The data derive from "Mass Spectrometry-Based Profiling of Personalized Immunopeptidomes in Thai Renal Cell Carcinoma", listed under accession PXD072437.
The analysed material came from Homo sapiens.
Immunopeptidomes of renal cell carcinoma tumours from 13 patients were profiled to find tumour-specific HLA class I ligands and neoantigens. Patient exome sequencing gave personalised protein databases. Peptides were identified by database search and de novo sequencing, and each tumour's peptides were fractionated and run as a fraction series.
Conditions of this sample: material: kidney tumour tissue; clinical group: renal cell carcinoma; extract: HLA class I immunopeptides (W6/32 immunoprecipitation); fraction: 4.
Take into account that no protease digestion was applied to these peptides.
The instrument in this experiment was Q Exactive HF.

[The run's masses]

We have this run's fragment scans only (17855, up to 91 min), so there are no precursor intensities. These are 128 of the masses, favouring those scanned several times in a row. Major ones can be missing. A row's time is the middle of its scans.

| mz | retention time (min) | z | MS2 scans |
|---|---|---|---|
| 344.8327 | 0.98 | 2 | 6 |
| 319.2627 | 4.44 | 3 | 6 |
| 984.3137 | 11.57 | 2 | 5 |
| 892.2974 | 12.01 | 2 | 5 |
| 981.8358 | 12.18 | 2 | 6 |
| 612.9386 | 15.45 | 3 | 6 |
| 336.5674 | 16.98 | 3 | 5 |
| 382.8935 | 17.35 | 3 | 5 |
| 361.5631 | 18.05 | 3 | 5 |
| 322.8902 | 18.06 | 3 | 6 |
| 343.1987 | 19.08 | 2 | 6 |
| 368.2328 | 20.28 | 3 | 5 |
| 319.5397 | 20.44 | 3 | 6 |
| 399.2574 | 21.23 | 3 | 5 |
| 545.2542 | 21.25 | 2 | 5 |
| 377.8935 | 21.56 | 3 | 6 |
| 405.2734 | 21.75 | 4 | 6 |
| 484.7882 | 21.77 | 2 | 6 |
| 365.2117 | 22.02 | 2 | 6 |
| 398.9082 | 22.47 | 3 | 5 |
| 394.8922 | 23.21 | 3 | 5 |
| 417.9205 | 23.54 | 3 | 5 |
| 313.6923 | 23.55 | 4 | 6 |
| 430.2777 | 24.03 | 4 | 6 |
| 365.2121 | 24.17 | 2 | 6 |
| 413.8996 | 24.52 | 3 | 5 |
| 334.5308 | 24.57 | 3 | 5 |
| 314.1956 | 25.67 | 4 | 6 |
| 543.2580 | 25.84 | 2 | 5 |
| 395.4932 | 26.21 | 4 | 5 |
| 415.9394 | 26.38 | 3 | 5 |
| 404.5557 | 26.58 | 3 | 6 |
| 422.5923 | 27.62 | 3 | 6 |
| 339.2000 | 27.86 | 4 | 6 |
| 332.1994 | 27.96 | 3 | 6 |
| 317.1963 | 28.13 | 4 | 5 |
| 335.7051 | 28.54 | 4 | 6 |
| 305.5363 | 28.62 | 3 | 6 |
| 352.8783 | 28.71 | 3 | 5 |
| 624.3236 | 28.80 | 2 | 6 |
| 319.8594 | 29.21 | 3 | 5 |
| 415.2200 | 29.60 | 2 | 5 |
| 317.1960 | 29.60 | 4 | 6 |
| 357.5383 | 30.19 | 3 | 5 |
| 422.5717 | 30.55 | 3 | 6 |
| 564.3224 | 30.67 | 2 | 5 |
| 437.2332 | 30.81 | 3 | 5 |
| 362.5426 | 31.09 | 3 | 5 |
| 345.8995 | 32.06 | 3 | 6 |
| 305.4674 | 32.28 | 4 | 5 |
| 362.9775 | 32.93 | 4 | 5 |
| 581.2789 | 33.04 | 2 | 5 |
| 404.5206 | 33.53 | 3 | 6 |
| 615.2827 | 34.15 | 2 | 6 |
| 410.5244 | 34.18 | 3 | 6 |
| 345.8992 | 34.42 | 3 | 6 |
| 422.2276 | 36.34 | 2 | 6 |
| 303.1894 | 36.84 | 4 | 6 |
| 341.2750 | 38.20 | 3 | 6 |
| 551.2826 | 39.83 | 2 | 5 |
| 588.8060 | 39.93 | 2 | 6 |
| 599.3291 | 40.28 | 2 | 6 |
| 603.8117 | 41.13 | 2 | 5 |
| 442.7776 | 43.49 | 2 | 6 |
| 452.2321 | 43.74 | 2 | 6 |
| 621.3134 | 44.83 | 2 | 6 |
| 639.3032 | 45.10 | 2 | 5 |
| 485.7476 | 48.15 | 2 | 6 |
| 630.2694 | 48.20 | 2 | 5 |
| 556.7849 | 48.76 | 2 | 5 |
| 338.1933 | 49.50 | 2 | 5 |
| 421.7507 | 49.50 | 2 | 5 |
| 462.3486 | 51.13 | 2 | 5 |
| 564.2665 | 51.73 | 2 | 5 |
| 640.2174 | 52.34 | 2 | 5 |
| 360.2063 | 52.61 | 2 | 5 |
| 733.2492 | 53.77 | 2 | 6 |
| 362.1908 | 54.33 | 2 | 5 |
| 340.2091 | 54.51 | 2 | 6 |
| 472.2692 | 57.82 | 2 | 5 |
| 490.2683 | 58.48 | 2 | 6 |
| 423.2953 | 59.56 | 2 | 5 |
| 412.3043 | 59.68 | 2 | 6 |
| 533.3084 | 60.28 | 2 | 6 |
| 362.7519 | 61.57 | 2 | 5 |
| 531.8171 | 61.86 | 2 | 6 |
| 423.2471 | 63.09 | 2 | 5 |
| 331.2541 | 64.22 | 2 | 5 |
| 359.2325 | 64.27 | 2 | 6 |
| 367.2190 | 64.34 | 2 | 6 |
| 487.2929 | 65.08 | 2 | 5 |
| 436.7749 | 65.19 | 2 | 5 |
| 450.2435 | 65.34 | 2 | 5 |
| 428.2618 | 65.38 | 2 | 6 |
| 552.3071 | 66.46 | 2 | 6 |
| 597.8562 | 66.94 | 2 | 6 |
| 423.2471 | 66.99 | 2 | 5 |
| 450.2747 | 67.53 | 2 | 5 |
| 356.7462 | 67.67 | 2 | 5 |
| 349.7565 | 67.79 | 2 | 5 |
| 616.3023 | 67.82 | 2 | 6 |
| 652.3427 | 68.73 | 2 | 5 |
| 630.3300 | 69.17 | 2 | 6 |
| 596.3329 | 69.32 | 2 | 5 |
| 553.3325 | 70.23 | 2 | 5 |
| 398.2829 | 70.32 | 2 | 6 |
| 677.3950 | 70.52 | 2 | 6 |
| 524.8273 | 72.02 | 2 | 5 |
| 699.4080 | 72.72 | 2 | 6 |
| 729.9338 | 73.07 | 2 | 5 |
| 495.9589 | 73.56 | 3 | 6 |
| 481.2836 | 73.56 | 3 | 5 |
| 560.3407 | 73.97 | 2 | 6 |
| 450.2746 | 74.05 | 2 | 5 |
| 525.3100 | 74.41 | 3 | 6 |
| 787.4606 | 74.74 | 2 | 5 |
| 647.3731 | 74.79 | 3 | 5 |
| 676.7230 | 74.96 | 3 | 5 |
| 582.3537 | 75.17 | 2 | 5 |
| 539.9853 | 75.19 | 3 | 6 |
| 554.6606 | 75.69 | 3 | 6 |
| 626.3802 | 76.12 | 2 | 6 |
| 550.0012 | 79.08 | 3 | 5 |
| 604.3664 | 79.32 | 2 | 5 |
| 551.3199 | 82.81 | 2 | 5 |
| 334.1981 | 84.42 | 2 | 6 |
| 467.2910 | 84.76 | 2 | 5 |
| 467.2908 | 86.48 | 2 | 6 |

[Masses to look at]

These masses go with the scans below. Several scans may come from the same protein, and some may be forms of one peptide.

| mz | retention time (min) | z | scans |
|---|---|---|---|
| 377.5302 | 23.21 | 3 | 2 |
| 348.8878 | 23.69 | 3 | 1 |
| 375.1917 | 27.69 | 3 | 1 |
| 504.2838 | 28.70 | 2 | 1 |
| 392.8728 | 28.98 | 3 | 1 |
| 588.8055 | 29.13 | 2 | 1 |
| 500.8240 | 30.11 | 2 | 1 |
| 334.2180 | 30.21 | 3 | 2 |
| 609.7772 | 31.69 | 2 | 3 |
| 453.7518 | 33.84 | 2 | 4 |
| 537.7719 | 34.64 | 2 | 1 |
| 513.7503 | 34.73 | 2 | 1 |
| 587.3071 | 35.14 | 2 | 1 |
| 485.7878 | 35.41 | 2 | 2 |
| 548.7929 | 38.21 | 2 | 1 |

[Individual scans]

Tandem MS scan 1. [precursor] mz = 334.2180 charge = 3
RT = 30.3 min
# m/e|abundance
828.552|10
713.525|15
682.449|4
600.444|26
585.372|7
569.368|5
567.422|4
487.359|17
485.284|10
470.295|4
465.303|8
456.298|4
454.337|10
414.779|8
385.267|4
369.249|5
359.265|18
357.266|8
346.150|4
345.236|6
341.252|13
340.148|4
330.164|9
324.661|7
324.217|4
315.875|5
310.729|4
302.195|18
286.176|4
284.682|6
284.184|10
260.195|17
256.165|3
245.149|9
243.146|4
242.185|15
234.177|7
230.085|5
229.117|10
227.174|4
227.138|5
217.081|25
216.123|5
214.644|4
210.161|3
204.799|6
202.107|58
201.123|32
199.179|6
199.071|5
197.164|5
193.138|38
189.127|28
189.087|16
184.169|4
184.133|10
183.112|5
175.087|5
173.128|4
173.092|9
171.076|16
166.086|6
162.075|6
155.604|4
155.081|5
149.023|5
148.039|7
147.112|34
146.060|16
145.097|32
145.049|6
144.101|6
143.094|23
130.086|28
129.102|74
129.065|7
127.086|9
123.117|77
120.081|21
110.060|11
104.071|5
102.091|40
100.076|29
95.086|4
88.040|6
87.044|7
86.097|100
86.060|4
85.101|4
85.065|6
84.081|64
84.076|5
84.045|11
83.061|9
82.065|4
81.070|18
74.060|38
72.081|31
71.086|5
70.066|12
Hits:
1. ATDLLKVLK - confident, 99%
From: SH3 and multiple ankyrin repeat domains protein 3 (SHANK3, Q9BYB0)
Annotation: imm(V) 72.081 | y1^2 74.060 | imm(K-17) 84.081 | imm(L/I) 86.097 | imm(D) 88.040 | y1-18 129.102 | y1-17 130.086 | a2 145.097 | y1 147.112 | b2-18 155.081 | b2 173.092 | y2-18 242.185 | y2 260.195 | internal-TDL 330.164 | y3-18 341.252 | y6^2 357.266 | y3 359.265 | y7^2 414.779 | internal-LLKV 454.337 | y8-18^2 456.298 | y8^2 465.303 | internal-DLLK 470.295 | y4 487.359 | y5 600.444 | y6 713.525 | y7 828.552

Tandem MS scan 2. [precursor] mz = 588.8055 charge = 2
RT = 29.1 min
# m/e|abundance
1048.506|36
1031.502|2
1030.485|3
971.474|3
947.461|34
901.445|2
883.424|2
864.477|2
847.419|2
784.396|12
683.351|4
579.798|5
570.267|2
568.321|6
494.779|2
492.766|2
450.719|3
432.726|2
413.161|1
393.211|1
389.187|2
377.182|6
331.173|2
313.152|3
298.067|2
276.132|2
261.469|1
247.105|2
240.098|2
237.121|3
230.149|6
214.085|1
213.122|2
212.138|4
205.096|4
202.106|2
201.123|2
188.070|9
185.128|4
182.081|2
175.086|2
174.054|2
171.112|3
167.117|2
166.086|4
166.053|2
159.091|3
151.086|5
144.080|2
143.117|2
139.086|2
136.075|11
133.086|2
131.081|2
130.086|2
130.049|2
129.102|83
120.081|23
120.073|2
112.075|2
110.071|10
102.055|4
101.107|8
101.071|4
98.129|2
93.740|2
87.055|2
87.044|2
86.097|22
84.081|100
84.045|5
Hits:
1. KTYTDRVFF - confident, 99%
From: Plexin-B2 (PLXNB2, O15031)
Annotation: imm(K-17) 84.081 | a1 101.107 | imm(F) 120.081 | imm(Y) 136.075 | y1 166.086 | b2-18 212.138 | b2-17 213.122 | b2 230.149 | y2 313.152 | b3 393.211 | b7^2 432.726 | y4 568.321 | precursor-18^2 579.798 | y5 683.351 | y6 784.396 | y7 947.461 | y8 1048.506

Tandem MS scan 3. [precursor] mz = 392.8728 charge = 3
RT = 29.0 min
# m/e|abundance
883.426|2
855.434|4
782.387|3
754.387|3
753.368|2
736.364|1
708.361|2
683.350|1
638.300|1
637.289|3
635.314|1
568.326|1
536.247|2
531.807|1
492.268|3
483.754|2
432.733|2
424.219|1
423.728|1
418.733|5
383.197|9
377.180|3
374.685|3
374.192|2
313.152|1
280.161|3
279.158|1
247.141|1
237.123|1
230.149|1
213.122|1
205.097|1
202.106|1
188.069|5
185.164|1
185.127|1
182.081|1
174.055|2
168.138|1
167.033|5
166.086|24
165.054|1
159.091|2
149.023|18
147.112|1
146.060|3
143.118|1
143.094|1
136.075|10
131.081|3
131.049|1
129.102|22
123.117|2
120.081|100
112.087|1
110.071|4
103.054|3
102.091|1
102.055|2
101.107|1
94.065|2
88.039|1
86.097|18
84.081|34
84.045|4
Same neutral mass as scan 2, at another charge and at about the same time. Shared peaks include that scan's b2, b7^2, y1, y2, y4 and y5.
Hits:
1. KTYTDRVFF - confident, 99%
From: Plexin-B2 (PLXNB2, O15031)
Annotation: imm(K-17) 84.081 | imm(D) 88.039 | a1 101.107 | imm(R-17) 112.087 | imm(F) 120.081 | imm(Y) 136.075 | y1 166.086 | b2-17 213.122 | b2 230.149 | internal-VF 247.141 | y2 313.152 | b6-18^2 374.192 | b6-17^2 374.685 | b6^2 383.197 | b7-18^2 423.728 | b7-17^2 424.219 | b7^2 432.733 | internal-YTDR 536.247 | y4 568.326 | y5 683.350

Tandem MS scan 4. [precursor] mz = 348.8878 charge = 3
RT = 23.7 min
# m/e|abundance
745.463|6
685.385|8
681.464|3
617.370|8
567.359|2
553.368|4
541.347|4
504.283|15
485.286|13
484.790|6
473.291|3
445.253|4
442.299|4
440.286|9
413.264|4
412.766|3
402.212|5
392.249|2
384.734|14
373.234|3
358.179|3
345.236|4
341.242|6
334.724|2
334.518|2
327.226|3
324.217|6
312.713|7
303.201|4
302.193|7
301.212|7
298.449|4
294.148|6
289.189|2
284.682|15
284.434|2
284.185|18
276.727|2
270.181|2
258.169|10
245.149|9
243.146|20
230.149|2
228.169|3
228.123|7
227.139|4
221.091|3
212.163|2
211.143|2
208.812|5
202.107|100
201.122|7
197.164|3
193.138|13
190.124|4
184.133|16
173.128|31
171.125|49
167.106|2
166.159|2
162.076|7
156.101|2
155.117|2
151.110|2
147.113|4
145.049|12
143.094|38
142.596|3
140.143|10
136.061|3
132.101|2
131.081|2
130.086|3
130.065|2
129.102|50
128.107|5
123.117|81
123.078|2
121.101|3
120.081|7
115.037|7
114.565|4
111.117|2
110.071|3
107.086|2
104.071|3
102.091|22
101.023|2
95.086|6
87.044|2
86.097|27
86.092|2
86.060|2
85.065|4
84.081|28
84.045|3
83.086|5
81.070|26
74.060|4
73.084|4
Hits:
1. VTVKLPLM[Oxidation]K - fairly confident, 90%
From: DNA-directed RNA polymerase I subunit RPA1 (POLR1A, O95602)
Annotation: y1^2 74.060 | imm(K-17) 84.081 | imm(L/I) 86.097 | y1-18 129.102 | y1-17 130.086 | y1 147.113 | a2 173.128 | b2 201.122 | y2-64 230.149 | y2 294.148 | y6-64^2 341.242 | y6^2 373.234 | y4-64 440.286 | y8^2 473.291 | y4 504.283 | y5-64 553.368 | y5 617.370 | y6-64 681.464 | y6 745.463

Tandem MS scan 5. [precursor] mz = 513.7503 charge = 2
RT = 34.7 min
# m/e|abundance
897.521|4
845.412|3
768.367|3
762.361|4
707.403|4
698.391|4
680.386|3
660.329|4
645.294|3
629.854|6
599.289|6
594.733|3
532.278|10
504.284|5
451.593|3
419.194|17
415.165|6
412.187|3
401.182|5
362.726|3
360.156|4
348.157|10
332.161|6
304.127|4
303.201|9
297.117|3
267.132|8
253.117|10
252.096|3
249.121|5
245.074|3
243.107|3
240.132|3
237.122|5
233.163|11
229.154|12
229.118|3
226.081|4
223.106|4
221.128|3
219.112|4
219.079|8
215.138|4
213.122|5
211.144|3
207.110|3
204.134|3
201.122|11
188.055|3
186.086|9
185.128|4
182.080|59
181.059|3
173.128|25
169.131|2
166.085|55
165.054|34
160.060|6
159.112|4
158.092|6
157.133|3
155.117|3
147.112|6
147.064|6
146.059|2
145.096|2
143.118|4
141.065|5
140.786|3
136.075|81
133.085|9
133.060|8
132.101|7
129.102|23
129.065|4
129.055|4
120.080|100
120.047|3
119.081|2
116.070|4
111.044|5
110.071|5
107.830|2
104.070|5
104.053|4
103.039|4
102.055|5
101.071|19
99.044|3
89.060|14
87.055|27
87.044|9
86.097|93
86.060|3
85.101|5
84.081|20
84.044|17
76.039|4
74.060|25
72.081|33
Hits:
1. SLM[Oxidation]ALQNAY - confident, 99%
From: Fatty acid synthase (FASN, P49327)
Annotation: imm(Q-17) 84.044 | imm(L/I) 86.097 | imm(N) 87.055 | imm(Q) 101.071 | imm(M) 104.053 | imm(Y) 136.075 | a2 173.128 | y1 182.080 | b2 201.122 | y2 253.117 | internal-LM[Oxidation]A 332.161 | b3 348.157 | b4-18 401.182 | b4 419.194 | a5 504.284 | b5 532.278 | b6 660.329 | b8 845.412

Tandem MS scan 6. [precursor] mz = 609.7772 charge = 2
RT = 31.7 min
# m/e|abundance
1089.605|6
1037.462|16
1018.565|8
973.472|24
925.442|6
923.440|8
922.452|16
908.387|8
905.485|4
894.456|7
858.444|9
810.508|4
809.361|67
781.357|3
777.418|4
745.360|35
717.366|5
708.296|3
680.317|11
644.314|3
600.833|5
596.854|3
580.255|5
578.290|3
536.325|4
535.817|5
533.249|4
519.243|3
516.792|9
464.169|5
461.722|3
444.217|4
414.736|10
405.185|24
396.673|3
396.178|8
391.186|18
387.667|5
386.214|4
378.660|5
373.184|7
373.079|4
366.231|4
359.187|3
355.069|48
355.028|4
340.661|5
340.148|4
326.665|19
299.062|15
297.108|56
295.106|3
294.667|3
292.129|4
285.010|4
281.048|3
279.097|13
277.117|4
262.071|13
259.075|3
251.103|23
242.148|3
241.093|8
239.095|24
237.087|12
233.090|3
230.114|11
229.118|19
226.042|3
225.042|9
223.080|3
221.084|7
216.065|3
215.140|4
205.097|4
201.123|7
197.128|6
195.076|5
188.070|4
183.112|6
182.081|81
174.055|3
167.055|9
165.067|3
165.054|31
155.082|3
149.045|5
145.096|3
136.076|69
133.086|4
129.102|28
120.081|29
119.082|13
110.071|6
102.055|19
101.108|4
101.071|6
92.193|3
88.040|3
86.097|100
Hits:
1. TQRM[Oxidation]FEIDY - confident, 99%
From: Beta-galactosidase (GLB1, P16278)
Annotation: imm(L/I) 86.097 | imm(D) 88.040 | imm(Q) 101.071 | imm(E) 102.055 | imm(F) 120.081 | imm(Y) 136.076 | y1 182.081 | internal-ID-28 201.123 | internal-ID 229.118 | b2 230.114 | internal-FE 277.117 | y2-18 279.097 | internal-M[Oxidation]F 295.106 | y2 297.108 | b5^2 340.661 | b3 386.214 | b6-18^2 396.178 | b6-17^2 396.673 | b6^2 405.185 | b7^2 461.722 | b8^2 519.243 | b4 533.249 | internal-RM[Oxidation]FE 580.255 | b5 680.317 | b6-64 745.360 | a6 781.357 | b6 809.361 | b7-64 858.444 | a7 894.456 | b7 922.452 | b7 13C 923.440 | y7-64 925.442 | b8-64 973.472 | b8 1037.462

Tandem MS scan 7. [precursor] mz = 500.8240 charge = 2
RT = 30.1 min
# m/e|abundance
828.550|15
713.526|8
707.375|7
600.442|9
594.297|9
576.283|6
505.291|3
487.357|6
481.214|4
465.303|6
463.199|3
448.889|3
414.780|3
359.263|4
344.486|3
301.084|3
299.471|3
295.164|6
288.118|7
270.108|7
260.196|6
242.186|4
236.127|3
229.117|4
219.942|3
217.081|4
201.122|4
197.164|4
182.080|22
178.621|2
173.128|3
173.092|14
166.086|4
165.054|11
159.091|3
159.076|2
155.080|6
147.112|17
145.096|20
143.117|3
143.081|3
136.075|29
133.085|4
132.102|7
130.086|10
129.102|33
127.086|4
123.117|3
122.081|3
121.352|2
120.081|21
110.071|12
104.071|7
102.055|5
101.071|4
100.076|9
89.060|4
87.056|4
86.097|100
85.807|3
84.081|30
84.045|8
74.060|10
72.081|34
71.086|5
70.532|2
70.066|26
The same neutral mass as scan 1, at another charge and at about the same time. The peaks in common include that scan's y2, y3, y4, y5, y6, y7, y7^2 and y8^2.
Hits:
1. ATDLLKVLK - confident, 99%
From: SH3 and multiple ankyrin repeat domains protein 3 (SHANK3, Q9BYB0)
Annotation: imm(V) 72.081 | imm(T) 74.060 | imm(K-17) 84.081 | imm(L/I) 86.097 | y1-18 129.102 | y1-17 130.086 | a2 145.096 | y1 147.112 | b2-18 155.080 | b2 173.092 | internal-DL-28 201.122 | internal-TD 217.081 | internal-DL 229.117 | y2-18 242.186 | y2 260.196 | b3-18 270.108 | b3 288.118 | y3 359.263 | y7^2 414.780 | y8^2 465.303 | y4 487.357 | y5 600.442 | y6 713.526 | y7 828.550

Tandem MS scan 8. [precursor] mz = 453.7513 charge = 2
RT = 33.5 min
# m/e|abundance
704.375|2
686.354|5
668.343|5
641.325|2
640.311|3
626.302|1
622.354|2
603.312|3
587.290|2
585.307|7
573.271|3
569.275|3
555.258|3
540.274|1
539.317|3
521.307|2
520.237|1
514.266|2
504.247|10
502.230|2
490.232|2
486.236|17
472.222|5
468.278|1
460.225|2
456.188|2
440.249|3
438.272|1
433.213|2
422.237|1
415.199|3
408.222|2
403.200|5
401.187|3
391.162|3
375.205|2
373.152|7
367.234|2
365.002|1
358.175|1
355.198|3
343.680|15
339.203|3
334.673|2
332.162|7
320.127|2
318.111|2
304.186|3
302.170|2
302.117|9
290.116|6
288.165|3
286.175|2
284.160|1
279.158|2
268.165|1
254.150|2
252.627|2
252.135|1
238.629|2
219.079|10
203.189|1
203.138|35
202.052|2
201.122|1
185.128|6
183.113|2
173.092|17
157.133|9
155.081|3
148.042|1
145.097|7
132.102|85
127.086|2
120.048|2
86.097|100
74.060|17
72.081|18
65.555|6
Hits:
1. IAM[Oxidation]ATVTAL - confident, 99%
From: Fructose-bisphosphate aldolase A (ALDOA, P04075) (or a close relative)
Annotation: imm(V) 72.081 | imm(T) 74.060 | imm(L/I) 86.097 | y1 132.102 | internal-AT-28 145.097 | internal-AT-18 155.081 | a2 157.133 | internal-AT 173.092 | internal-TV-18 183.113 | b2 185.128 | internal-TV 201.122 | y2 203.138 | internal-AM[Oxidation] 219.079 | b3-64 268.165 | internal-TVT-18 284.160 | y3-18 286.175 | internal-AM[Oxidation]A 290.116 | internal-M[Oxidation]AT-18 302.117 | internal-TVT 302.170 | y3 304.186 | internal-M[Oxidation]AT 320.127 | b3 332.162 | b4-64 339.203 | a4 375.205 | internal-AM[Oxidation]AT 391.162 | b4 403.200 | b5-64 440.249 | b5-18 486.236 | b5 504.247 | b6-64 539.317 | b6-18 585.307 | b6 603.312 | b7-18 686.354

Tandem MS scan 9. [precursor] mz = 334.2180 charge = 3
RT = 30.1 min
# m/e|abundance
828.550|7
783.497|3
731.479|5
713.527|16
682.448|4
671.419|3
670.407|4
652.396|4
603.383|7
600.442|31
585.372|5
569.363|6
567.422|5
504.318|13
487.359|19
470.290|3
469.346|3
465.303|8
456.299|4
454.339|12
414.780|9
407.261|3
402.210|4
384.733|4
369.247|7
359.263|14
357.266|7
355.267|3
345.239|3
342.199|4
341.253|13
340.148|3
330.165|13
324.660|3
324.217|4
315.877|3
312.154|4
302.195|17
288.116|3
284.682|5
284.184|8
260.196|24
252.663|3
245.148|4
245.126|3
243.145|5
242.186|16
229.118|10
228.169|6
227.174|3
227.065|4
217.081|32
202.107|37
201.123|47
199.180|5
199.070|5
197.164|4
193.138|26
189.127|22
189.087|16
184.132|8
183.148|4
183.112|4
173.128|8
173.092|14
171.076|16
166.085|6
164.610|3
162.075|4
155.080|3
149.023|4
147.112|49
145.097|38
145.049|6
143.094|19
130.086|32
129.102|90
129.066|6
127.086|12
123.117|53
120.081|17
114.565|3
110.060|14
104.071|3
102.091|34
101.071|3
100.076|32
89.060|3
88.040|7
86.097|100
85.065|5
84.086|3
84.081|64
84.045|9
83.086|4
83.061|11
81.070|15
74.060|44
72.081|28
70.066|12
Same precursor as scan 1 and at about the same time. Shared peaks include that scan's y3, y4, y5, y6, y6^2, y7, y7^2 and y8^2.
Hits:
1. ATDLLKVLK - confident, 99%
From: SH3 and multiple ankyrin repeat domains protein 3 (SHANK3, Q9BYB0)
Annotation: imm(V) 72.081 | y1^2 74.060 | imm(K-17) 84.081 | imm(L/I) 86.097 | imm(D) 88.040 | y1-18 129.102 | y1-17 130.086 | a2 145.097 | y1 147.112 | b2-18 155.080 | b2 173.092 | y2-18 242.186 | y2 260.196 | b3 288.116 | internal-TDL-18 312.154 | internal-TDL 330.165 | y3-18 341.253 | internal-DLL 342.199 | internal-LLK 355.267 | y6^2 357.266 | y3 359.263 | y7^2 414.780 | internal-LLKV 454.339 | y8-18^2 456.299 | y8^2 465.303 | y4-18 469.346 | internal-DLLK 470.290 | y4 487.359 | y5 600.442 | y6 713.527 | y7 828.550

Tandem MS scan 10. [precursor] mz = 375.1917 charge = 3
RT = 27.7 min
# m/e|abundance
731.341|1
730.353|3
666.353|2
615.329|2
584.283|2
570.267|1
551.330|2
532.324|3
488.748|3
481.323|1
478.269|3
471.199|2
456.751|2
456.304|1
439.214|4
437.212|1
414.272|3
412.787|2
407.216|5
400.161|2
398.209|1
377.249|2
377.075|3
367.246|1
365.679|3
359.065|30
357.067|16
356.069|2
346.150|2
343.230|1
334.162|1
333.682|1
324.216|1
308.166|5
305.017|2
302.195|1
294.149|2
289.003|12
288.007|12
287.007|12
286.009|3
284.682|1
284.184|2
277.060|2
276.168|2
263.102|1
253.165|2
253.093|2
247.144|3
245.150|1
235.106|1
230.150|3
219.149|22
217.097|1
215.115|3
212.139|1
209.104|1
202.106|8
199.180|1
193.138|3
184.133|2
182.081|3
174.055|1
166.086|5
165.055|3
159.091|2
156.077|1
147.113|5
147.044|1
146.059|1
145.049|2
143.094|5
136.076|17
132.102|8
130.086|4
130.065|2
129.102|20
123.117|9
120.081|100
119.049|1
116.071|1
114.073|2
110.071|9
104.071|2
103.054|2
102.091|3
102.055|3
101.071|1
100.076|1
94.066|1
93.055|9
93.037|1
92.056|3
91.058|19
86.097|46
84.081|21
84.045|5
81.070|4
Hits:
1. FVFDHALM[Oxidation]K - confident, 99%
From: Lathosterol oxidase (SC5D, O75845)
Annotation: imm(K-17) 84.081 | imm(L/I) 86.097 | imm(H) 110.071 | imm(F) 120.081 | y1-18 129.102 | y1-17 130.086 | y1 147.113 | a2 219.149 | y2-64 230.150 | b2 247.144 | y5-64^2 276.168 | y2 294.149 | y5^2 308.166 | y6-64^2 333.682 | y3-64 343.230 | y6^2 365.679 | internal-FDH 400.161 | y7-64^2 407.216 | y4-64 414.272 | internal-DHAL 437.212 | y7^2 439.214 | y8-64^2 456.751 | internal-FDHA 471.199 | y4 478.269 | y8^2 488.748 | y5-64 551.330 | y5 615.329 | y6-64 666.353 | y6 730.353

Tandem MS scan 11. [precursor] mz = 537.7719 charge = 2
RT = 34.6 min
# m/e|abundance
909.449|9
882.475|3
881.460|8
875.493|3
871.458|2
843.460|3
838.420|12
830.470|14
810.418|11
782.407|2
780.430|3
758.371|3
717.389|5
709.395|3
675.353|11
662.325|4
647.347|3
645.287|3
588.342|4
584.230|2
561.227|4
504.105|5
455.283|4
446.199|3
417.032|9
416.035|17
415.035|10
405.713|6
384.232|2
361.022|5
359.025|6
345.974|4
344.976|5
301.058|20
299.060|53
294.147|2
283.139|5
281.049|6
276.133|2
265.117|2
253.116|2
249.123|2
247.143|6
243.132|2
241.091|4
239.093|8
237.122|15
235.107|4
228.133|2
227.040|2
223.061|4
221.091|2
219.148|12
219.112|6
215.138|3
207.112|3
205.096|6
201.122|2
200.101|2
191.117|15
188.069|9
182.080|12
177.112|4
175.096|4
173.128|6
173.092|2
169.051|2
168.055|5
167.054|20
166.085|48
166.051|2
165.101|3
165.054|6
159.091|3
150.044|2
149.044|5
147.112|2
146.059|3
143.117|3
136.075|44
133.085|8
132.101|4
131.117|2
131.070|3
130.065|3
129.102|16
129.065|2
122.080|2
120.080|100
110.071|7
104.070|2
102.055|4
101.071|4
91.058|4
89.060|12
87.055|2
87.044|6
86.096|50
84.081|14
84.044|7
Hits:
1. VQRGSFYAF - confident, 98%
From: Nucleoside diphosphate phosphatase ENTPD5 (ENTPD5, O75356)
Annotation: imm(Q-17) 84.044 | imm(Q) 101.071 | imm(F) 120.080 | imm(Y) 136.075 | y1 166.085 | y2-18 219.112 | b2 228.133 | y2 237.122 | b3 384.232 | b6 675.353 | a7 810.418 | b7 838.420 | a8 881.460 | a8 13C 882.475 | b8 909.449

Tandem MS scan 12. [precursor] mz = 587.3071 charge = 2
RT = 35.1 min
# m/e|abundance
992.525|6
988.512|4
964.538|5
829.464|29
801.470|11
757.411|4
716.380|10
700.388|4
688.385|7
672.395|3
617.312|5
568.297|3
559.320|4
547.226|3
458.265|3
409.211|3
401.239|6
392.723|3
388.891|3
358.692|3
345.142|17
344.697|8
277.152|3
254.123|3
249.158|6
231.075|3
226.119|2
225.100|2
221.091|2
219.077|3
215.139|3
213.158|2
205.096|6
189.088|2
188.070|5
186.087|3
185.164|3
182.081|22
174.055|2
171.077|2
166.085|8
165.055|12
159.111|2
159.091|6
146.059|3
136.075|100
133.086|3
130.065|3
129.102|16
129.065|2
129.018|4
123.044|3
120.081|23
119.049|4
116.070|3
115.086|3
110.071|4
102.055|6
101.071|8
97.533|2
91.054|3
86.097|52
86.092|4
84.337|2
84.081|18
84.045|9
Hits:
1. GQFRQVLYY - confident, 99%
From: Protein argonaute-3 (AGO3, Q9H9G7)
Annotation: imm(Q-17) 84.045 | imm(L/I) 86.097 | imm(Q) 101.071 | imm(F) 120.081 | imm(Y) 136.075 | y1 182.081 | internal-VL-28 185.164 | b2 186.087 | internal-VL 213.158 | internal-LY-28 249.158 | internal-LY 277.152 | y2 345.142 | b6^2 358.692 | b5 617.312 | a6 688.385 | b6 716.380 | a7 801.470 | b7 829.464 | a8 964.538 | y7 988.512 | b8 992.525

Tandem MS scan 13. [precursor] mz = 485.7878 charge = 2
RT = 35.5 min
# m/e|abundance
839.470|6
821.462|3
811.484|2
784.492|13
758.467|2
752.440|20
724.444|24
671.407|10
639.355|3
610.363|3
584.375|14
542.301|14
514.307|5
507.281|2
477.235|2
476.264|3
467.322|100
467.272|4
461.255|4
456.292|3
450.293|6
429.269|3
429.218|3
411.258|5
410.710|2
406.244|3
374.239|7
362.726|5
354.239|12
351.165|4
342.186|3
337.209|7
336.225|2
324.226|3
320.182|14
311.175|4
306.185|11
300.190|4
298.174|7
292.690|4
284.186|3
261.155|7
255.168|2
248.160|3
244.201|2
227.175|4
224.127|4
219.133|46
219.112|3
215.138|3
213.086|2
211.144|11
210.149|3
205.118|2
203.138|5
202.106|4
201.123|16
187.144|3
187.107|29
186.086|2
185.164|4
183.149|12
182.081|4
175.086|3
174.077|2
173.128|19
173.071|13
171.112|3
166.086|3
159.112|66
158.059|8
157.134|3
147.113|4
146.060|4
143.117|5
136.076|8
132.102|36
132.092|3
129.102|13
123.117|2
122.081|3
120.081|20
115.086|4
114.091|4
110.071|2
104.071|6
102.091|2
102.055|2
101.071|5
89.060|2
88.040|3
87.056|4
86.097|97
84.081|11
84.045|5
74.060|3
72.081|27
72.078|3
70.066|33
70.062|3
Hits:
1. GQRSLPISL - confident, 99%
From: Integrin alpha-M (ITGAM, P11215)
Annotation: imm(P) 70.066 | imm(Q-17) 84.045 | imm(L/I) 86.097 | imm(Q) 101.071 | y1-18 114.091 | y1 132.102 | b2 186.086 | y2-18 201.123 | y2 219.133 | internal-SLP 298.174 | b6-18^2 311.175 | b6^2 320.182 | internal-LPI 324.226 | b3 342.186 | y4-18 411.258 | b4 429.218 | y4 429.269 | a5 514.307 | b5 542.301 | b6 639.355 | a7 724.444 | b7 752.440 | a8 811.484 | b8-18 821.462 | b8 839.470

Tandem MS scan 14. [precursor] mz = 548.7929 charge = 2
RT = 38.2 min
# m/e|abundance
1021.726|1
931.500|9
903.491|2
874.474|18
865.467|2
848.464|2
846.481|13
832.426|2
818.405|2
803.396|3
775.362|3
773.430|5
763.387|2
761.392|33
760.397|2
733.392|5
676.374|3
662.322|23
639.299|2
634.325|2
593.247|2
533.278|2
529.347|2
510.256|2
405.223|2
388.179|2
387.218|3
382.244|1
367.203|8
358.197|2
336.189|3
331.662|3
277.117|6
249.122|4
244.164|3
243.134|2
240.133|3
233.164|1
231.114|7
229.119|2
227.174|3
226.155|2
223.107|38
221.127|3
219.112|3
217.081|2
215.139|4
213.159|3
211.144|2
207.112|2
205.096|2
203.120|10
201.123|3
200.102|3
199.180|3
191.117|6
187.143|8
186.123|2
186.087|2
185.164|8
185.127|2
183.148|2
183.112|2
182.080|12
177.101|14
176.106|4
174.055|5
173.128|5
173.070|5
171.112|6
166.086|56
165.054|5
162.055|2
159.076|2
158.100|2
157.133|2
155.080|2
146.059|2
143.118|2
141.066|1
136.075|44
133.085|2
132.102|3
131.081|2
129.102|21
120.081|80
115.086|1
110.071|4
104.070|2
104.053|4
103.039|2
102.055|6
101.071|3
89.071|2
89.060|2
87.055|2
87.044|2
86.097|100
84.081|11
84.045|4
Hits:
1. FTRQEVIGF - confident, 99%
From: Lysosomal amino acid transporter 1 homolog (SLC66A1, Q6ZP29)
Annotation: imm(E-18) 84.045 | imm(L/I) 86.097 | imm(Q) 101.071 | imm(E) 102.055 | imm(F) 120.081 | internal-IG-28 143.118 | y1 166.086 | internal-IG 171.112 | internal-VI-28 185.164 | internal-EV-28 201.123 | y2-18 205.096 | internal-VI 213.159 | a2 221.127 | y2 223.107 | internal-EV 229.119 | b2-18 231.114 | b2 249.122 | b5^2 331.662 | y3 336.189 | b3 405.223 | b4 533.278 | a5 634.325 | b5 662.322 | a6 733.392 | b6 761.392 | a7 846.481 | y7 848.464 | b7 874.474 | a8 903.491 | b8 931.500

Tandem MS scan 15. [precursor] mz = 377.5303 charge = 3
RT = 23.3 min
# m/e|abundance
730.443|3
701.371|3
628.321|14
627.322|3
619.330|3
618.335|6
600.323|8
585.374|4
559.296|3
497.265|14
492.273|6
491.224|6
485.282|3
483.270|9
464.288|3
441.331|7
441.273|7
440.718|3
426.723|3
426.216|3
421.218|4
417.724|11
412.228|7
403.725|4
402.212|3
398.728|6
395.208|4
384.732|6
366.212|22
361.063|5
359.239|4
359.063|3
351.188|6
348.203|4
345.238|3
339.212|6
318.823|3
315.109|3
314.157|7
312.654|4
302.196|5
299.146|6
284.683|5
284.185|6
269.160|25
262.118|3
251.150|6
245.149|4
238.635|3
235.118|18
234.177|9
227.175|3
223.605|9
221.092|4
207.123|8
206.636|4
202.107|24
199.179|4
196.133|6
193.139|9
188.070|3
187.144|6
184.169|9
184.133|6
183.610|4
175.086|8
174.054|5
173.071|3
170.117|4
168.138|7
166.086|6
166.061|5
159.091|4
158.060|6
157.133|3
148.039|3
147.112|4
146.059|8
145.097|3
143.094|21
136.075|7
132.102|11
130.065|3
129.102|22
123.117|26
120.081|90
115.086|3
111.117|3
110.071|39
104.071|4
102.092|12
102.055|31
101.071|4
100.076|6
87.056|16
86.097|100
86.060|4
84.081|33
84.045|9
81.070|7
Hits:
1. M[Oxidation]SRIFNPHL - confident, 98%
From: Transcription cofactor vestigial-like protein 4 (VGLL4, Q14135)
Annotation: imm(L/I) 86.097 | imm(N) 87.056 | imm(H) 110.071 | imm(F) 120.081 | y1 132.102 | y3^2 183.610 | y2-18 251.150 | y2 269.160 | y3-18 348.203 | y3 366.212 | y8-18^2 483.270 | y8^2 492.273 | y5 627.322 | b6-64 701.371

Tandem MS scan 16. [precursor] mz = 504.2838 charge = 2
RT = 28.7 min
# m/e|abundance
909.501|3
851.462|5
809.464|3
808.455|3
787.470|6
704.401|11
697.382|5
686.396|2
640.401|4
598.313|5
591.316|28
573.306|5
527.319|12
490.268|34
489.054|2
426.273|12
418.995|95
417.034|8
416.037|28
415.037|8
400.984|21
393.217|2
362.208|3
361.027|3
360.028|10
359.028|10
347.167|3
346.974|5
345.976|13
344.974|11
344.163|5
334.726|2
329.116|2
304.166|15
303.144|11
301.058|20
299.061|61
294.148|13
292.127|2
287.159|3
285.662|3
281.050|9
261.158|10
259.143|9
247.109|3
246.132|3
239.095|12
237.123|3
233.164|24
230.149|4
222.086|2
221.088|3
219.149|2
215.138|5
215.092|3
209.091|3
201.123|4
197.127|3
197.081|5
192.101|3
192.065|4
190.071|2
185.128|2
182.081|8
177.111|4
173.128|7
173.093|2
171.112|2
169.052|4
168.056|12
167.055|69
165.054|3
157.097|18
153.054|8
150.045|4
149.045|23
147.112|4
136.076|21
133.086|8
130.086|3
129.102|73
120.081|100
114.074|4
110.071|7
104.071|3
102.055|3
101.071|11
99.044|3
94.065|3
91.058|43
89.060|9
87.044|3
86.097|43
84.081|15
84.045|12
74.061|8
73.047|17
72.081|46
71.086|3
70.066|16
Hits:
1. GVFLTPVM[Oxidation]K - confident, 99%
From: HERV-H LTR-associating protein 2 (HHLA2, Q9UM44)
Annotation: imm(P) 70.066 | imm(V) 72.081 | imm(T) 74.061 | imm(K-17) 84.081 | imm(L/I) 86.097 | imm(F) 120.081 | a2 129.102 | y1-17 130.086 | y1 147.112 | b2 157.097 | y2-64 230.149 | y4-17^2 237.123 | y5-18^2 287.159 | y2 294.148 | b3 304.166 | internal-PVM[Oxidation] 344.163 | internal-FLT 362.208 | y3 393.217 | y4-64 426.273 | y4 490.268 | y5-64 527.319 | y5-18 573.306 | y5 591.316 | y6-64 640.401 | y6-18 686.396 | y6 704.401 | y7-64 787.470 | y7 851.462

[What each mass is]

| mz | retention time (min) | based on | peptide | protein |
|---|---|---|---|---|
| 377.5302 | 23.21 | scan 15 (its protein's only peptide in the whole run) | M[Oxidation]SRIFNPHL | VGLL4 (rests on one peptide) |
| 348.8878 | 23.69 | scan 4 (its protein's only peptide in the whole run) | VTVKLPLM[Oxidation]K | POLR1A (rests on one peptide) |
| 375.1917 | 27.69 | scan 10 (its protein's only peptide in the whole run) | FVFDHALM[Oxidation]K | SC5D (rests on one peptide) |
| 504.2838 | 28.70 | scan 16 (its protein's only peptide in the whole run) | GVFLTPVM[Oxidation]K | HHLA2 (rests on one peptide) |
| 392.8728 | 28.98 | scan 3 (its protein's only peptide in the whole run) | KTYTDRVFF | PLXNB2 (rests on one peptide) |
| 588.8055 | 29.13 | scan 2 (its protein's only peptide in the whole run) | KTYTDRVFF | PLXNB2 (rests on one peptide) |
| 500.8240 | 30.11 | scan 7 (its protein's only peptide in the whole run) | ATDLLKVLK | SHANK3 (rests on one peptide) |
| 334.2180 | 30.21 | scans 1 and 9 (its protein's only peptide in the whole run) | ATDLLKVLK | SHANK3 (rests on one peptide) |
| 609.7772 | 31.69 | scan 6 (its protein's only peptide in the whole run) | TQRM[Oxidation]FEIDY | GLB1 (rests on one peptide) |
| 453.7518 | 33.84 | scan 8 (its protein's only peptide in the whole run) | IAM[Oxidation]ATVTAL | ALDOA (or a close relative) (rests on one peptide) |
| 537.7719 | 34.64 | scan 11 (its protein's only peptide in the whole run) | VQRGSFYAF | ENTPD5 (rests on one peptide) |
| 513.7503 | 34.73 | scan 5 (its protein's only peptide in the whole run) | SLM[Oxidation]ALQNAY | FASN (rests on one peptide) |
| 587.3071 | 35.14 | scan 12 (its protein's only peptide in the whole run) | GQFRQVLYY | AGO3 (rests on one peptide) |
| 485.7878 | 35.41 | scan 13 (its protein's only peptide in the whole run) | GQRSLPISL | ITGAM (rests on one peptide) |
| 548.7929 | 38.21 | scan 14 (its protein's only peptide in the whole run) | FTRQEVIGF | SLC66A1 (rests on one peptide) |